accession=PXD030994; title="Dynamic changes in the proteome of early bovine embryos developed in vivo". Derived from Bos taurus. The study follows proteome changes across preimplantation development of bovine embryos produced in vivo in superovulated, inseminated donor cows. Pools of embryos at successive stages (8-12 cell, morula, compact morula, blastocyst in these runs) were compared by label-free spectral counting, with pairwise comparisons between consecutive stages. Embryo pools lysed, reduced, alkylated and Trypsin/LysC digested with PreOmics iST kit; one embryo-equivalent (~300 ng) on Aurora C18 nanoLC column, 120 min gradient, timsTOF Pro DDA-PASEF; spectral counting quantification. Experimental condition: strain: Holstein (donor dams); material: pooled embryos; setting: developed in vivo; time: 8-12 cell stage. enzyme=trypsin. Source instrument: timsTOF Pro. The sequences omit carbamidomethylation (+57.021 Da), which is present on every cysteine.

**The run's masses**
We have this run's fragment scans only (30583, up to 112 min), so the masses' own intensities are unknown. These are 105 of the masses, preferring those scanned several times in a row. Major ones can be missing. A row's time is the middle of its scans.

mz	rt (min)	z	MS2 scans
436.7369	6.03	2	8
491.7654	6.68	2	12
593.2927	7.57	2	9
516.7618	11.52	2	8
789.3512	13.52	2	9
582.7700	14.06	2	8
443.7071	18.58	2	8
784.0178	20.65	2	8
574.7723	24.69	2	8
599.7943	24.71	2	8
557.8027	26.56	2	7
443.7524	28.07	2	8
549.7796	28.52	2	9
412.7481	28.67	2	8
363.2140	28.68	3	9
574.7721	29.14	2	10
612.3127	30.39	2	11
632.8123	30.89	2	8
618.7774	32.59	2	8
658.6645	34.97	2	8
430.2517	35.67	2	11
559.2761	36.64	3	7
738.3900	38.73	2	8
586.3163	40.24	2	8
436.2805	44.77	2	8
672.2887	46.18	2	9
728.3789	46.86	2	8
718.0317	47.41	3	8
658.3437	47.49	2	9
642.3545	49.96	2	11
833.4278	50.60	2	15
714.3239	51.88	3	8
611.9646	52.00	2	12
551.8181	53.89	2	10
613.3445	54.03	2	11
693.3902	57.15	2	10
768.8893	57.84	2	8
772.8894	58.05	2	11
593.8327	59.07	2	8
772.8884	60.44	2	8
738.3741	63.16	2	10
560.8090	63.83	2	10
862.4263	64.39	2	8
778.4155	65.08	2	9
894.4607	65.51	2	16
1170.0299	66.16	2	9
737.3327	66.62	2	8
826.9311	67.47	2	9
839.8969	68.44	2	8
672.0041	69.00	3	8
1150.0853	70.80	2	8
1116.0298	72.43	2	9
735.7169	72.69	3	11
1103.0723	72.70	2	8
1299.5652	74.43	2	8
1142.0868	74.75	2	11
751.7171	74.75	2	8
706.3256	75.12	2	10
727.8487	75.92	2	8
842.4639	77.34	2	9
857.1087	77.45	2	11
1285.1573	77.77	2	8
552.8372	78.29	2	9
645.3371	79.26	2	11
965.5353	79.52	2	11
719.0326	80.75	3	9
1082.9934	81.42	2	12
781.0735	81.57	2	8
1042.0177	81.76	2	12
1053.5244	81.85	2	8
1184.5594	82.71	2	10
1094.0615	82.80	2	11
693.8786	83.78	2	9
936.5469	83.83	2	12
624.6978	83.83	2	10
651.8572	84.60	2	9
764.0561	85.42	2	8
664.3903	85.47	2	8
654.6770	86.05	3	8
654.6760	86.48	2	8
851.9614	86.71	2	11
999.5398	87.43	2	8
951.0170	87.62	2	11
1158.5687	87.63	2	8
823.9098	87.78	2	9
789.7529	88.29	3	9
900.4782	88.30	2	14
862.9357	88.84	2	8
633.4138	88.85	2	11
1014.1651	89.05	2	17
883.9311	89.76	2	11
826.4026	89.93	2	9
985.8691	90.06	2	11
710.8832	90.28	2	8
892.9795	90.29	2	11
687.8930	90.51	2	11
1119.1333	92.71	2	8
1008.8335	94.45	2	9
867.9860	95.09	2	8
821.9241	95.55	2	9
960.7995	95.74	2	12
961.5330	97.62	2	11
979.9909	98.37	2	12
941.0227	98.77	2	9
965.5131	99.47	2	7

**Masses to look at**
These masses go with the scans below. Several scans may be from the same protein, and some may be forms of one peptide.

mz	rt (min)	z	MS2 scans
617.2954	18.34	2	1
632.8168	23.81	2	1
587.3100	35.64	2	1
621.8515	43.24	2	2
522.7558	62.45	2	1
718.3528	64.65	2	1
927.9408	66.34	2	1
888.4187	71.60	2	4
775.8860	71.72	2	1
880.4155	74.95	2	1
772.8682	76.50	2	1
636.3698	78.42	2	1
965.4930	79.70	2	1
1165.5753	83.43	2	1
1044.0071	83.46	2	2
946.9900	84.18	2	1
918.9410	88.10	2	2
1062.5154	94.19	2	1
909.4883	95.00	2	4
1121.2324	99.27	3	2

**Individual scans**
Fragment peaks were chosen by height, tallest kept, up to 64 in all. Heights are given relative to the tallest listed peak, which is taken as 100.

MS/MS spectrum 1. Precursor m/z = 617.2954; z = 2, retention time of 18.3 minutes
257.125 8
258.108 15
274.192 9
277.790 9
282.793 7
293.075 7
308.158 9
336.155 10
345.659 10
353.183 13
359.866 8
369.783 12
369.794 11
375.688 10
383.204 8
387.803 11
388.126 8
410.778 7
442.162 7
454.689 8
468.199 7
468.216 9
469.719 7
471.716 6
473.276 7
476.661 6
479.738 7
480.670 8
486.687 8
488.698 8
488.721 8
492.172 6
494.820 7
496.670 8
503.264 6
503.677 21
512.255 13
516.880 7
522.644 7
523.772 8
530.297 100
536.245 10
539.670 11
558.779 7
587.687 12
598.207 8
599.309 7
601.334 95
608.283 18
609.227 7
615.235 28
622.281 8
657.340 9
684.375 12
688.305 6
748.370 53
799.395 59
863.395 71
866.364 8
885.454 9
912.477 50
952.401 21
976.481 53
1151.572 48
Proposed sequence: EQLDM(ox)AGAQVR (confidence 99%)
What each peak is: {"473.276": "y4", "530.297": "y5", "601.334": "y6", "748.370": "y7", "863.395": "y8", "976.481": "y9", "258.108": "b2", "684.375": "y7-CH4SO", "799.395": "y8-CH4SO", "912.477": "y9-CH4SO", "479.738": "y9-H2O++", "353.183": "b3-H2O", "468.199": "b4-H2O", "615.235": "b5-H2O", "608.283": "precursor-H2O++"}

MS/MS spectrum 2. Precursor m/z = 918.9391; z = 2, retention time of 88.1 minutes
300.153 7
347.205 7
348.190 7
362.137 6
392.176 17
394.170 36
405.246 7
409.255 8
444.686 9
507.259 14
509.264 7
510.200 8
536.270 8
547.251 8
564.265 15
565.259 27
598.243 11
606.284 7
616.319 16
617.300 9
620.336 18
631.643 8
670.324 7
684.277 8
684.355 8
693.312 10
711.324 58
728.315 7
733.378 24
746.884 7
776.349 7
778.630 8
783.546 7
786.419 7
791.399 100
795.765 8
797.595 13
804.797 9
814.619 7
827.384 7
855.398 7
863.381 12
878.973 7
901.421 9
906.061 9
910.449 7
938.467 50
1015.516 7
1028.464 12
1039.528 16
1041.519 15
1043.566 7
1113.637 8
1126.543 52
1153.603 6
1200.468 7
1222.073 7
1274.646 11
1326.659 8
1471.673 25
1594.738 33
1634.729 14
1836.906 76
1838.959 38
Proposed sequence: ALYDTFSTFGNILSCK (confidence 99%)
What each peak is: {"394.170": "y3", "507.259": "y4", "620.336": "y5", "791.399": "y7", "938.467": "y8", "1039.528": "y9", "1126.543": "y10", "348.190": "b3", "564.265": "b5", "711.324": "b6", "1471.673": "y13-H2O", "1634.729": "y14-H2O", "693.312": "b6-H2O", "1028.464": "b9-H2O", "536.270": "a5", "392.176": "internal LYD"}

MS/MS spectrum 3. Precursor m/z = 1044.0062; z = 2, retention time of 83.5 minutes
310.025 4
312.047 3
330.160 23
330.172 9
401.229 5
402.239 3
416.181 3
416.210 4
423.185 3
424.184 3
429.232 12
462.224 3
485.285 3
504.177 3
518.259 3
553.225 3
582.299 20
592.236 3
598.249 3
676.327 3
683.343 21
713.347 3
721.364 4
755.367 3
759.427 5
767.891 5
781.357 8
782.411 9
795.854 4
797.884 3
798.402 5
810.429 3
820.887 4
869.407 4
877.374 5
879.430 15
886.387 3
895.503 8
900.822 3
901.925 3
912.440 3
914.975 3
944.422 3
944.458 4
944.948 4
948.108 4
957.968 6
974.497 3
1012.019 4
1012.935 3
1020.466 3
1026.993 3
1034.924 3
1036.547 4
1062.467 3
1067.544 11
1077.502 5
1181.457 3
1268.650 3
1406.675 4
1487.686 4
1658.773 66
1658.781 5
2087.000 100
Proposed sequence: TVEVPM(ox)M(ox)SIGDLVTPYFR (confidence 90%)
What each peak is: {"582.299": "y4", "683.343": "y5", "782.411": "y6", "895.503": "y7", "1067.544": "y9", "781.357": "y13++", "1658.781": "y14", "879.430": "y15++", "330.160": "b3", "429.232": "b4", "1020.466": "b9", "1077.502": "b10", "820.887": "y14-H2O++", "1487.686": "b14-H2O", "2087.000": "precursor"}

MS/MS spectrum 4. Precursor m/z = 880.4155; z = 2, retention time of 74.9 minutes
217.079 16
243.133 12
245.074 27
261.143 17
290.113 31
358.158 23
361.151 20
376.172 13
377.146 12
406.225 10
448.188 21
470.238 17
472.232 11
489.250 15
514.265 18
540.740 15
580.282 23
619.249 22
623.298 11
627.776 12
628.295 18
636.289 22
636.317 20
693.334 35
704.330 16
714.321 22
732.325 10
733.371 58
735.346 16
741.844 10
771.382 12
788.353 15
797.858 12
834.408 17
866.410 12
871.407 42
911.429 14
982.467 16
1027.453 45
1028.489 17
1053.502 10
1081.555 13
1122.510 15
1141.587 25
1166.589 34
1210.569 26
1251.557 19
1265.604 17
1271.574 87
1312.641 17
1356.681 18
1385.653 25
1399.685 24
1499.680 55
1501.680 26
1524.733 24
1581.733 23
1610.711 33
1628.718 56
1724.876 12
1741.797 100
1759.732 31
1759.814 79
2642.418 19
Proposed sequence: SMAASGNLGHTPFIDEL (confidence 99%)
What each peak is: {"261.143": "y2", "376.172": "y3", "489.250": "y4", "636.317": "y5", "733.371": "y6", "834.408": "y7", "1028.489": "y9", "1141.587": "y10", "1312.641": "y12", "1399.685": "y13", "771.382": "y15++", "290.113": "b3", "361.151": "b4", "448.188": "b5", "619.249": "b7", "732.325": "b8", "1027.453": "b11", "1271.574": "b13", "636.289": "b13++", "1499.680": "b15", "1628.718": "b16", "243.133": "y2-H2O", "358.158": "y3-H2O", "1524.733": "y15-NH3", "714.321": "b8-H2O", "627.776": "b13-NH3++", "741.844": "b15-NH3++", "1610.711": "b16-H2O", "704.330": "a8", "871.407": "precursor-H2O++", "1759.814": "precursor", "217.079": "internal DE-CO", "245.074": "internal DE"}

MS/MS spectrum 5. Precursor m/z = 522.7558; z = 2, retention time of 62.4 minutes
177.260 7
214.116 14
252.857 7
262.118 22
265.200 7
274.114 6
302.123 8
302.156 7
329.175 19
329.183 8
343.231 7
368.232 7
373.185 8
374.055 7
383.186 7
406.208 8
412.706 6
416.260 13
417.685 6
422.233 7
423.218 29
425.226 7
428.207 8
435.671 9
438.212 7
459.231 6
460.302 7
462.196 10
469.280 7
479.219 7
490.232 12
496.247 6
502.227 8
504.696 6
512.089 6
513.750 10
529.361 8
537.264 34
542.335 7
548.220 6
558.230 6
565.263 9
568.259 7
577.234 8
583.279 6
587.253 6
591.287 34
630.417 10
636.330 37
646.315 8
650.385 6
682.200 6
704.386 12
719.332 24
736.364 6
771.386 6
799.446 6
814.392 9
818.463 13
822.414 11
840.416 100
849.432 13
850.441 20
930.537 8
Proposed sequence: GFGFVNFEK (confidence 99%)
What each peak is: {"423.218": "y3", "537.264": "y4", "636.330": "y5", "840.416": "y7", "262.118": "b3", "822.414": "y7-H2O", "490.232": "b5-H2O", "513.750": "precursor-H2O++"}

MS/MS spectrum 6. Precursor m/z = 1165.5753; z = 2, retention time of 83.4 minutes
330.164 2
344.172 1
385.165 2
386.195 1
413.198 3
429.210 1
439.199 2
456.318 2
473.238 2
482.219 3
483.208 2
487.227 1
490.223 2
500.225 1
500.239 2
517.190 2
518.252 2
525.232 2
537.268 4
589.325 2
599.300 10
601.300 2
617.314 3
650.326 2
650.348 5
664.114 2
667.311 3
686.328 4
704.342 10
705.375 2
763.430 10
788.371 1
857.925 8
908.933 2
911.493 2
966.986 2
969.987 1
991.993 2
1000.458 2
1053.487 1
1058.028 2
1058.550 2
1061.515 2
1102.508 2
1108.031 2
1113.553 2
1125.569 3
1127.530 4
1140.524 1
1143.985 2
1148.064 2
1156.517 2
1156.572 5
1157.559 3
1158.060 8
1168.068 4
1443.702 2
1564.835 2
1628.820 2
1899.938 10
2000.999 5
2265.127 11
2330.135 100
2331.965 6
Proposed sequence: SELTSVSPNTGM(ox)TVFILNFEK (confidence 90%)
What each peak is: {"537.268": "y4", "650.348": "y5", "763.430": "y6", "1899.938": "y17", "2000.999": "y18", "330.164": "b3", "518.252": "b5", "617.314": "b6", "704.342": "b7", "991.993": "y18-H2O++", "1113.553": "y20-NH3++", "413.198": "b4-H2O", "500.239": "b5-H2O", "599.300": "b6-H2O", "686.328": "b7-H2O", "1156.572": "precursor-H2O++", "2330.135": "precursor"}

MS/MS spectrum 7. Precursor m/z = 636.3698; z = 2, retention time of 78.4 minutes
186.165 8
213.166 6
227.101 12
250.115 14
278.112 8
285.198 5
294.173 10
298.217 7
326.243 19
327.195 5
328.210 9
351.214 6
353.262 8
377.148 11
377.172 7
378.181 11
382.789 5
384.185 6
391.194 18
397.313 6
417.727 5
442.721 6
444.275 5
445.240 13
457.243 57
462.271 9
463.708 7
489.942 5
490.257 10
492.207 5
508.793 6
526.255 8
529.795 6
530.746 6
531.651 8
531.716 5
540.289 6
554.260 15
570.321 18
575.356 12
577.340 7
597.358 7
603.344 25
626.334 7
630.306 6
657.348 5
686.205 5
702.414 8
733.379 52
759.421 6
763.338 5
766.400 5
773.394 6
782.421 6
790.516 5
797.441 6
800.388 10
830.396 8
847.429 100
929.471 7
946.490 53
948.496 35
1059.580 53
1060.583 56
Proposed sequence: VILVNYIYFK (confidence 99%)
What each peak is: {"457.243": "y3", "570.321": "y4", "733.379": "y5", "847.429": "y6", "946.490": "y7", "1059.580": "y8", "326.243": "b3", "702.414": "b6", "830.396": "y6-NH3", "929.471": "y7-NH3", "250.115": "internal NY-CO", "278.112": "internal NY", "391.194": "internal NYI", "554.260": "internal NYIY", "1060.583": "y8 M+1"}

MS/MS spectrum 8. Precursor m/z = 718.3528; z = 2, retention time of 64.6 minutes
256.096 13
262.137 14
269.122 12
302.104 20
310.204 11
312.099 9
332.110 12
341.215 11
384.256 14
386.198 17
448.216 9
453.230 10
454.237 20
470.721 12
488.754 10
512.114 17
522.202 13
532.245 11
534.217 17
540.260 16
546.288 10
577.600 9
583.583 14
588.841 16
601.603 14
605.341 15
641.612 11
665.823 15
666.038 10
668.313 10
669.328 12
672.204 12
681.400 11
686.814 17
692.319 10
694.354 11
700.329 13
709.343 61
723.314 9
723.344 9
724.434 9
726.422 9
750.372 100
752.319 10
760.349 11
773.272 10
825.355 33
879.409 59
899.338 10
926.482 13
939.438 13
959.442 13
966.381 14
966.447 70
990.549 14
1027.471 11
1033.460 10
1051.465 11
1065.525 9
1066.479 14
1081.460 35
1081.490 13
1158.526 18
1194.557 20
Proposed sequence: QLLDSEGFLEER (confidence 99%)
What each peak is: {"546.288": "y4", "750.372": "y6", "879.409": "y7", "966.447": "y8", "1081.490": "y9", "1194.557": "y10", "532.245": "y9-H2O++", "453.230": "b4-NH3", "540.260": "b5-NH3", "668.313": "b6-H2O", "709.343": "precursor-H2O++"}

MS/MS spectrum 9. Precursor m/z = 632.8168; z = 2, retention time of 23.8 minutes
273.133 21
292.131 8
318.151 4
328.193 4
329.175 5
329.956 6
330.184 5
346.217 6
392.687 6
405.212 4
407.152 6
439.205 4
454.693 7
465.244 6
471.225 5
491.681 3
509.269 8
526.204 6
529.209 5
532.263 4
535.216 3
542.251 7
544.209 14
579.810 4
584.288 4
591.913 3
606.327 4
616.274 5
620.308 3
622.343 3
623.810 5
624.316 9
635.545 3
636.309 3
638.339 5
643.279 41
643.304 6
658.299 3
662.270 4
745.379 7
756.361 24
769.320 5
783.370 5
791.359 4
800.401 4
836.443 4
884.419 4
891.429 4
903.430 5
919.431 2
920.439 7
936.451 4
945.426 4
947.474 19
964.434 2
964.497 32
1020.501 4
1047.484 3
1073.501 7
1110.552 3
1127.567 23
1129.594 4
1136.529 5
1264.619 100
Proposed sequence: HYQDVLYQAK (confidence 99%)
What each peak is: {"509.269": "y4", "622.343": "y5", "836.443": "y7", "964.497": "y8", "1127.567": "y9", "544.209": "b4", "643.279": "b5", "756.361": "b6", "919.431": "b7", "1047.484": "b8", "328.193": "y3-H2O", "329.175": "y3-NH3", "947.474": "y8-NH3", "1110.552": "y9-NH3", "526.204": "b4-H2O", "273.133": "a2", "891.429": "a7", "623.810": "precursor-H2O++", "1264.619": "precursor", "405.212": "internal LYQ", "407.152": "internal YQD"}

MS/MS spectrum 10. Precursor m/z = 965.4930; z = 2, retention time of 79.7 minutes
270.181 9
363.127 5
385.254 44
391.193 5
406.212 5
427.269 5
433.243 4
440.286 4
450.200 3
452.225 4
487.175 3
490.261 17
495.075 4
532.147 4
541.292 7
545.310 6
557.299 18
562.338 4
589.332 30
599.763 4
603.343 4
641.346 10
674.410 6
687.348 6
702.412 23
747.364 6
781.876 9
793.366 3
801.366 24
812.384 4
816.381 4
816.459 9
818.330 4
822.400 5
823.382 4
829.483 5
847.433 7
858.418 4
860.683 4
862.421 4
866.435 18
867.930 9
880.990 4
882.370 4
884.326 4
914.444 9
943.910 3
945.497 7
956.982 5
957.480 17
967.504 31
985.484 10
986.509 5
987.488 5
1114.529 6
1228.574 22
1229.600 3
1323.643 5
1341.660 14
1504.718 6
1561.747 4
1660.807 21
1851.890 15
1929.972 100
Proposed sequence: VVAVGYINEAIDEGDPLR (confidence 99%)
What each peak is: {"385.254": "y3", "557.299": "y5", "801.366": "y7", "914.444": "y8", "985.484": "y9", "1114.529": "y10", "1228.574": "y11", "1341.660": "y12", "1504.718": "y13", "1561.747": "y14", "1660.807": "y15", "866.435": "y16++", "270.181": "b3", "589.332": "b6", "702.412": "b7", "816.459": "b8", "945.497": "b9", "1323.643": "y12-H2O", "822.400": "y15-NH3++", "956.982": "precursor-NH3++", "1929.972": "precursor", "391.193": "internal YIN", "433.243": "internal VGYI"}

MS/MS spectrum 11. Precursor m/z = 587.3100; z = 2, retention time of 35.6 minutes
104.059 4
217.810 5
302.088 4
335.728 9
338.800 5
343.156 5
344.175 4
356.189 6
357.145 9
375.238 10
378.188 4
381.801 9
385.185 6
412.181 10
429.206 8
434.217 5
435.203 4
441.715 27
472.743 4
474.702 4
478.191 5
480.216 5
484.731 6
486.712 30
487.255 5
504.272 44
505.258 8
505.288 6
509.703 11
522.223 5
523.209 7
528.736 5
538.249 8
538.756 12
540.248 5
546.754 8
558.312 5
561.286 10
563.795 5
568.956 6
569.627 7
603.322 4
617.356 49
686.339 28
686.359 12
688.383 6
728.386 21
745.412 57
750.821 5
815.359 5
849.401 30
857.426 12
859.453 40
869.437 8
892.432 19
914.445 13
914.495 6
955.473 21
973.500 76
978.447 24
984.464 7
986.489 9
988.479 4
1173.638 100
Proposed sequence: SLNNQIESLR (confidence 99%)
What each peak is: {"375.238": "y3", "504.272": "y4", "617.356": "y5", "745.412": "y6", "859.453": "y7", "973.500": "y8", "487.255": "y8++", "429.206": "b4", "728.386": "y6-NH3", "955.473": "y8-H2O", "412.181": "b4-NH3", "540.248": "b5-NH3", "356.189": "internal NQI"}

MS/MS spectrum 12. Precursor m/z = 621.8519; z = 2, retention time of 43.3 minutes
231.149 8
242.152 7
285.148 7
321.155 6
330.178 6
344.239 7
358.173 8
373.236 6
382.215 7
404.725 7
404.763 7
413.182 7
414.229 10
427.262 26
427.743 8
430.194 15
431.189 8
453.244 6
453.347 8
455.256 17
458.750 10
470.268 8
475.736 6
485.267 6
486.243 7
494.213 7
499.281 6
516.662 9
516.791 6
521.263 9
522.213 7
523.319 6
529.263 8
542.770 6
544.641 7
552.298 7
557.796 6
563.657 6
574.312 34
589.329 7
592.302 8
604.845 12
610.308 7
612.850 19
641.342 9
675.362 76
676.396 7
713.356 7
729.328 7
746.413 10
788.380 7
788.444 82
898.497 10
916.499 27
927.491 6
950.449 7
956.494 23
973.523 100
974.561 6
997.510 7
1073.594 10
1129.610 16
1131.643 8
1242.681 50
Proposed sequence: LGVGQLTAQEVK (confidence 99%)
What each peak is: {"574.312": "y5", "675.362": "y6", "788.444": "y7", "916.499": "y8", "458.750": "y8++", "973.523": "y9", "1129.610": "y11", "455.256": "b5", "997.510": "b10", "485.267": "y4-H2O", "898.497": "y8-H2O", "956.494": "y9-NH3", "427.262": "a5", "612.850": "precursor-H2O++", "414.229": "internal QLTA"}

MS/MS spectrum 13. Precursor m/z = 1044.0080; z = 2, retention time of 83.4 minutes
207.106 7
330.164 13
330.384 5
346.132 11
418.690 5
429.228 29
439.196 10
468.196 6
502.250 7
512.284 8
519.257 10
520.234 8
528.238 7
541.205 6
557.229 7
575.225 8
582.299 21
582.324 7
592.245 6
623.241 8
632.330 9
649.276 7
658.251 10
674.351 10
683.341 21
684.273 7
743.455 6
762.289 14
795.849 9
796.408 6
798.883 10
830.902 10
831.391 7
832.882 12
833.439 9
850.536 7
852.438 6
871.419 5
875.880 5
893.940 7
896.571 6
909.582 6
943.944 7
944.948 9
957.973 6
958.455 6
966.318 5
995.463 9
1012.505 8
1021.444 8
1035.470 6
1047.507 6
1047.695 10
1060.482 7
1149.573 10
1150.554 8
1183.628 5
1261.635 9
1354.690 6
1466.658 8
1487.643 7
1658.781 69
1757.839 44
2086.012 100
Same precursor as scan 3 and at about the same time. The peaks in common include scan 3's b3, b4, y4, y5 and y14.
Proposed sequence: TVEVPM(ox)M(ox)SIGDLVTPYFR (confidence 90%)
What each peak is: {"582.299": "y4", "683.341": "y5", "1658.781": "y14", "1757.839": "y15", "943.944": "y16++", "330.164": "b3", "429.228": "b4", "1035.470": "precursor-NH3++"}

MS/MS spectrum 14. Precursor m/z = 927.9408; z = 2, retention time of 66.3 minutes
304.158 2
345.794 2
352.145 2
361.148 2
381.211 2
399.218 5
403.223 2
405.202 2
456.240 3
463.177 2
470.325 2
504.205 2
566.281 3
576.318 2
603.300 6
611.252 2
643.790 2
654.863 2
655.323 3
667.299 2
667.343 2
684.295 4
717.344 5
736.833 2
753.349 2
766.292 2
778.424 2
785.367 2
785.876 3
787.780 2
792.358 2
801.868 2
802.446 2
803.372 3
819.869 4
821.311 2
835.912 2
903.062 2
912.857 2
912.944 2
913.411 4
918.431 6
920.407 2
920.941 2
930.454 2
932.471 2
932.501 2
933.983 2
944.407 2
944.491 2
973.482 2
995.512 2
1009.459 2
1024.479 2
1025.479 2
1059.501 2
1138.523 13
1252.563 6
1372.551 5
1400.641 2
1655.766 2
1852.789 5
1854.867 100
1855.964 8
Proposed sequence: SPTIGFNNLDETYVER (confidence 99%)
What each peak is: {"304.158": "y2", "403.223": "y3", "566.281": "y4", "667.343": "y5", "1024.479": "y8", "1138.523": "y9", "1252.563": "y10", "785.367": "y13++", "835.912": "y14++", "399.218": "b4", "456.240": "b5", "603.300": "b6", "717.344": "b7", "944.491": "b9", "1059.501": "b10", "381.211": "b4-H2O", "1854.867": "precursor", "1025.479": "y8 M+1"}

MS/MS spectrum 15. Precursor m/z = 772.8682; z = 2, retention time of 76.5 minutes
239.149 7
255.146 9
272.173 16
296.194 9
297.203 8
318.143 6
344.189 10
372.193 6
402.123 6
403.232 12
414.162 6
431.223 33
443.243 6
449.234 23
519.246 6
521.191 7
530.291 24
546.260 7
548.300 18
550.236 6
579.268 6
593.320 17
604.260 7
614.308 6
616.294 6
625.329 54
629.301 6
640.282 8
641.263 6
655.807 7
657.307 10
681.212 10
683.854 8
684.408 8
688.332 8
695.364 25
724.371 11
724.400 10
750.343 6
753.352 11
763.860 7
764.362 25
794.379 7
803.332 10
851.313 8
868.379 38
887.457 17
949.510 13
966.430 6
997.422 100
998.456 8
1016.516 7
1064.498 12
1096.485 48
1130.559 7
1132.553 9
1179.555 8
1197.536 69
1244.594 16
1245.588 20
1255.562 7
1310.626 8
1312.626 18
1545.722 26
Proposed sequence: SFLTVEDCFELGK (confidence 99%)
What each peak is: {"593.320": "y5", "753.352": "y6", "868.379": "y7", "997.422": "y8", "1096.485": "y9", "1197.536": "y10", "1310.626": "y11", "655.807": "y11++", "449.234": "b4", "548.300": "b5", "431.223": "b4-H2O", "530.291": "b5-H2O", "763.860": "precursor-H2O++", "764.362": "precursor-NH3++", "443.243": "internal LTVE"}

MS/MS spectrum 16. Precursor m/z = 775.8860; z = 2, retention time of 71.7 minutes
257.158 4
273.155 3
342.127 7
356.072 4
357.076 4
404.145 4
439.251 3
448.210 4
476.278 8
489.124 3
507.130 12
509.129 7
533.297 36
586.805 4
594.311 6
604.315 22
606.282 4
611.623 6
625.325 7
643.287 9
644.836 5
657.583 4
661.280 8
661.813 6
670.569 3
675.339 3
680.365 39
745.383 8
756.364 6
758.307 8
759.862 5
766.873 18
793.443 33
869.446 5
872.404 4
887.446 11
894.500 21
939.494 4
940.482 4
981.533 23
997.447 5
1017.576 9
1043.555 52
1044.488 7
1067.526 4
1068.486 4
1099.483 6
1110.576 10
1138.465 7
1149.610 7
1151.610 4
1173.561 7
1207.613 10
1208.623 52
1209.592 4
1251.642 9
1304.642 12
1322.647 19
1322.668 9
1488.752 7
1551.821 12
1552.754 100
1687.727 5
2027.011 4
Proposed sequence: VEDPESTLFGSITR (confidence 99%)
What each peak is: {"476.278": "y4", "533.297": "y5", "680.365": "y6", "793.443": "y7", "894.500": "y8", "981.533": "y9", "1110.576": "y10", "1207.613": "y11", "604.315": "y11++", "1322.668": "y12", "758.307": "b7", "1304.642": "y12-H2O", "766.873": "precursor-H2O++", "342.127": "internal EDP"}

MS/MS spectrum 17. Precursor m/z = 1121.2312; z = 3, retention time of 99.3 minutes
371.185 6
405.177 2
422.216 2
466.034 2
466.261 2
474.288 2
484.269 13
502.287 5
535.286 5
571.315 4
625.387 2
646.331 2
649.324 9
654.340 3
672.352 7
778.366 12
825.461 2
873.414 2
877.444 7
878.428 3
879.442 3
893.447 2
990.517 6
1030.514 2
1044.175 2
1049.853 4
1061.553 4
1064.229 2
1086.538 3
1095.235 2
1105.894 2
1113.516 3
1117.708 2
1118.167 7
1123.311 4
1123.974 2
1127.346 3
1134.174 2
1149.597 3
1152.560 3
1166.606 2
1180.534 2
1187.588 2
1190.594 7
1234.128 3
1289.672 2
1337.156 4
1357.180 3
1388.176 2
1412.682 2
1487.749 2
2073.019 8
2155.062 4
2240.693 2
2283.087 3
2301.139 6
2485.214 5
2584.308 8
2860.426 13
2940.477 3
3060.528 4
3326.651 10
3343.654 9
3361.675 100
Proposed sequence: TLSSISTSTDAASVVHSTDLVVEAIVENLQM(ox)K (confidence 90%)
What each peak is: {"535.286": "y4", "649.324": "y5", "778.366": "y6", "877.444": "y7", "990.517": "y8", "1061.553": "y9", "1190.594": "y10", "1289.672": "y11", "1149.597": "y21++", "2860.426": "y27", "3060.528": "y29", "1049.853": "y30+++", "502.287": "b5", "878.428": "b9", "873.414": "b18++", "2073.019": "b21", "1086.538": "b22++", "2301.139": "b23", "2485.214": "b25", "2584.308": "b26", "1357.180": "b27++", "2940.477": "b29", "405.177": "y3-NH3", "371.185": "b4-H2O", "484.269": "b5-H2O", "571.315": "b6-H2O", "672.352": "b7-H2O", "2283.087": "b23-H2O", "1234.128": "b25-H2O++", "474.288": "a5", "3361.675": "precursor"}

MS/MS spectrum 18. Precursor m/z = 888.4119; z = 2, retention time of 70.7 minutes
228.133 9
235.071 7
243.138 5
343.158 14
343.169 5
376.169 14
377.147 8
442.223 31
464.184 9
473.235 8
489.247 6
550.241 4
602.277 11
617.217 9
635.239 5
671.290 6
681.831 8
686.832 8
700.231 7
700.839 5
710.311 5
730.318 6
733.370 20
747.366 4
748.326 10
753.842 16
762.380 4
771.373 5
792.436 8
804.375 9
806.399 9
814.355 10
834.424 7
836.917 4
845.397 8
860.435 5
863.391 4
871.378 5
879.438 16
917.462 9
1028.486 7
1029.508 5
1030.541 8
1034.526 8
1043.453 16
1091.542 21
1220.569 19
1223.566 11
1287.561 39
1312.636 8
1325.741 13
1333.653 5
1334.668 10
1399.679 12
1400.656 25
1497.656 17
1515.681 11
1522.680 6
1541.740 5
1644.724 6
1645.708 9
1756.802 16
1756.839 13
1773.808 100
Against scan 4, the neutral mass is about 15.99 Da heavier. Recurring here: that scan's y3, y4, y6, y7, y9, y12, y13 and y15++. Shifted by that mass: that scan's b4 to 377.147, b5 to 464.184, b7 to 635.239, b8 to 748.326, b11 to 1043.453.
Proposed sequence: SM(ox)AASGNLGHTPFIDEL (confidence 99%)
What each peak is: {"376.169": "y3", "489.247": "y4", "733.370": "y6", "834.424": "y7", "1028.486": "y9", "1312.636": "y12", "1399.679": "y13", "1541.740": "y15", "771.373": "y15++", "235.071": "b2", "377.147": "b4", "464.184": "b5", "635.239": "b7", "748.326": "b8", "1043.453": "b11", "1287.561": "b13", "1400.656": "b14", "700.839": "b14++", "1515.681": "b15", "1644.724": "b16", "243.138": "y2-H2O", "762.380": "y15-H2O++", "730.318": "b8-H2O", "1223.566": "b13-CH4SO", "1497.656": "b15-H2O", "814.355": "b16-NH3++", "473.235": "internal PFID", "602.277": "internal PFIDE"}

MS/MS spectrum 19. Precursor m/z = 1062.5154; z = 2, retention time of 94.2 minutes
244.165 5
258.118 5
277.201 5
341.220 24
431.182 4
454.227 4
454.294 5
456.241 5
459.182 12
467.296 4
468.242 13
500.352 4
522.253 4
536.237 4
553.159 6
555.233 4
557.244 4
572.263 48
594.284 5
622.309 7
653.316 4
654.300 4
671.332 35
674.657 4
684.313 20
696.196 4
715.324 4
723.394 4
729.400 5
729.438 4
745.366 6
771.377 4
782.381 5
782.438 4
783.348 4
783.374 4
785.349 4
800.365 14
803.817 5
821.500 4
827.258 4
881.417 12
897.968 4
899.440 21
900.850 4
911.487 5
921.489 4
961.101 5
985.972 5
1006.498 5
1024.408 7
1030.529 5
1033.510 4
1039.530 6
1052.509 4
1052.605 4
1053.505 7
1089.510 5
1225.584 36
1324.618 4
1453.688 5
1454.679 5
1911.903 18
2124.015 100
Proposed sequence: NSEQIVEVGEELISEYASK (confidence 90%)
What each peak is: {"468.242": "y4", "684.313": "y6", "1039.530": "y9", "1225.584": "y11", "1453.688": "y13", "459.182": "b4", "572.263": "b5", "671.332": "b6", "800.365": "b7", "899.440": "b8", "555.233": "b5-NH3", "653.316": "b6-H2O", "654.300": "b6-NH3", "783.348": "b7-NH3", "431.182": "a4", "1053.505": "precursor-H2O++", "2124.015": "precursor", "1454.679": "y13 M+1"}

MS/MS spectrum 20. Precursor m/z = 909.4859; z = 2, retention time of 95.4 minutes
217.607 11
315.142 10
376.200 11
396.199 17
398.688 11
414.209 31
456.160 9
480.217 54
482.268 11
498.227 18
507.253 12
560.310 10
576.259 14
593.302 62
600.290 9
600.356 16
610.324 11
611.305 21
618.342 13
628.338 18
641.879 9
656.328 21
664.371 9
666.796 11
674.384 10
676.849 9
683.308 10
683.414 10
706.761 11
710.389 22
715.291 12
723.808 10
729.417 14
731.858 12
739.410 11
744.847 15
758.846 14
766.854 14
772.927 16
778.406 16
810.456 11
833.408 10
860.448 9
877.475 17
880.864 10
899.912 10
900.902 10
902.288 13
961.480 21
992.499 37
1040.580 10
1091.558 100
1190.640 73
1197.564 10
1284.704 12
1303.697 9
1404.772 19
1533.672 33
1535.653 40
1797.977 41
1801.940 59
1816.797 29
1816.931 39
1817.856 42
Proposed sequence: QWVTLVVDVNQFLEK (confidence 99%)
What each peak is: {"664.371": "y5", "778.406": "y6", "877.475": "y7", "992.499": "y8", "1091.558": "y9", "1190.640": "y10", "1404.772": "y12", "315.142": "b2", "414.209": "b3", "628.338": "b5", "1040.580": "b9", "860.448": "y7-NH3", "396.199": "b3-H2O", "498.227": "b4-NH3", "610.324": "b5-H2O", "710.389": "b6-NH3"}

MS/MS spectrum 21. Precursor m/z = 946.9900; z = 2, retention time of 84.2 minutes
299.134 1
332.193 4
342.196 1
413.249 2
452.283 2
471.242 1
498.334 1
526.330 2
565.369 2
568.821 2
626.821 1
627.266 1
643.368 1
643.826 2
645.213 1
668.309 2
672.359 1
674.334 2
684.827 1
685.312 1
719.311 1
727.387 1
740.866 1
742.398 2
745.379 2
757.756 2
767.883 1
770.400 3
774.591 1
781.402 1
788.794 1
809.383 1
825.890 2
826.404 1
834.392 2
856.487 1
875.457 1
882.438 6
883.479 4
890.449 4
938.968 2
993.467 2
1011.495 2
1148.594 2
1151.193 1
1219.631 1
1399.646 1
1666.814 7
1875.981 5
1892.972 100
Proposed sequence: ILWLDEIQHAVNEANK (confidence 99%)
What each peak is: {"332.193": "y3", "674.334": "y6", "745.379": "y7", "882.438": "y8", "626.821": "y11++", "740.866": "y13++", "1666.814": "y14", "890.449": "y15++", "413.249": "b3", "526.330": "b4", "770.400": "b6", "883.479": "b7", "1148.594": "b9", "1219.631": "b10", "781.402": "b13++", "727.387": "y7-H2O", "993.467": "y9-NH3", "1892.972": "precursor", "471.242": "internal LDEI"}

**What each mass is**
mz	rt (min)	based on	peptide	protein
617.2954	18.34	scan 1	EQLDM(ox)AGAQVR	DCTN1
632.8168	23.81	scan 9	HYQDVLYQAK	IQGAP2
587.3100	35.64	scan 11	SLNNQIESLR	COL2A1
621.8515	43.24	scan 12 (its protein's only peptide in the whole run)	LGVGQLTAQEVK	LETMD1 (rests on one peptide)
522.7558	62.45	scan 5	GFGFVNFEK	PABPC1L
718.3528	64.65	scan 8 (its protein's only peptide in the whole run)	QLLDSEGFLEER	TBC1D9B (rests on one peptide)
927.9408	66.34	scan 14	SPTIGFNNLDETYVER	IQGAP2
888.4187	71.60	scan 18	SM(ox)AASGNLGHTPFIDEL	UQCRC2
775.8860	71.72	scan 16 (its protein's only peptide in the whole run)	VEDPESTLFGSITR	C1S (rests on one peptide)
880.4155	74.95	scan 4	SMAASGNLGHTPFIDEL	UQCRC2
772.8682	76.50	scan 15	SFLTVEDCFELGK	P4HA1
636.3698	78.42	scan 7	VILVNYIYFK	SERPINA3-8
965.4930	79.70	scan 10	VVAVGYINEAIDEGDPLR	IQGAP2
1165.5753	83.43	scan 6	SELTSVSPNTGM(ox)TVFILNFEK	TIGAR
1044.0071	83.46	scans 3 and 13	TVEVPM(ox)M(ox)SIGDLVTPYFR	SERPINA3-8
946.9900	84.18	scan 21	ILWLDEIQHAVNEANK	IQGAP2
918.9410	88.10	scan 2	ALYDTFSTFGNILSCK	PABPC1L
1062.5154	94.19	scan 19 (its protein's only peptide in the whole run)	NSEQIVEVGEELISEYASK	EMC2 (rests on one peptide)
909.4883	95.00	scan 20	QWVTLVVDVNQFLEK	IQGAP2
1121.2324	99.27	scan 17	TLSSISTSTDAASVVHSTDLVVEAIVENLQM(ox)K	HADH

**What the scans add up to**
- Scans 2 and 5: 2 peptides of Polyadenylate-binding protein (PABPC1L, E1BNB4). These scans cover residues 114-129 and 232-240 of its 618 residues.
- Scans 3, 7 and 13: 2 peptides of Serpin A3-8 (SERPINA3-8, A6QPQ2). These scans cover residues 202-211 and 235-252 of its 418 residues.
- Scans 9, 10, 14, 20 and 21: 5 peptides of IQ motif containing GTPase activating protein 2 (IQGAP2, A0AAA9TH36). These scans cover residues 396-411, 454-471, 493-502, 515-530 and 537-551 of its 1575 residues.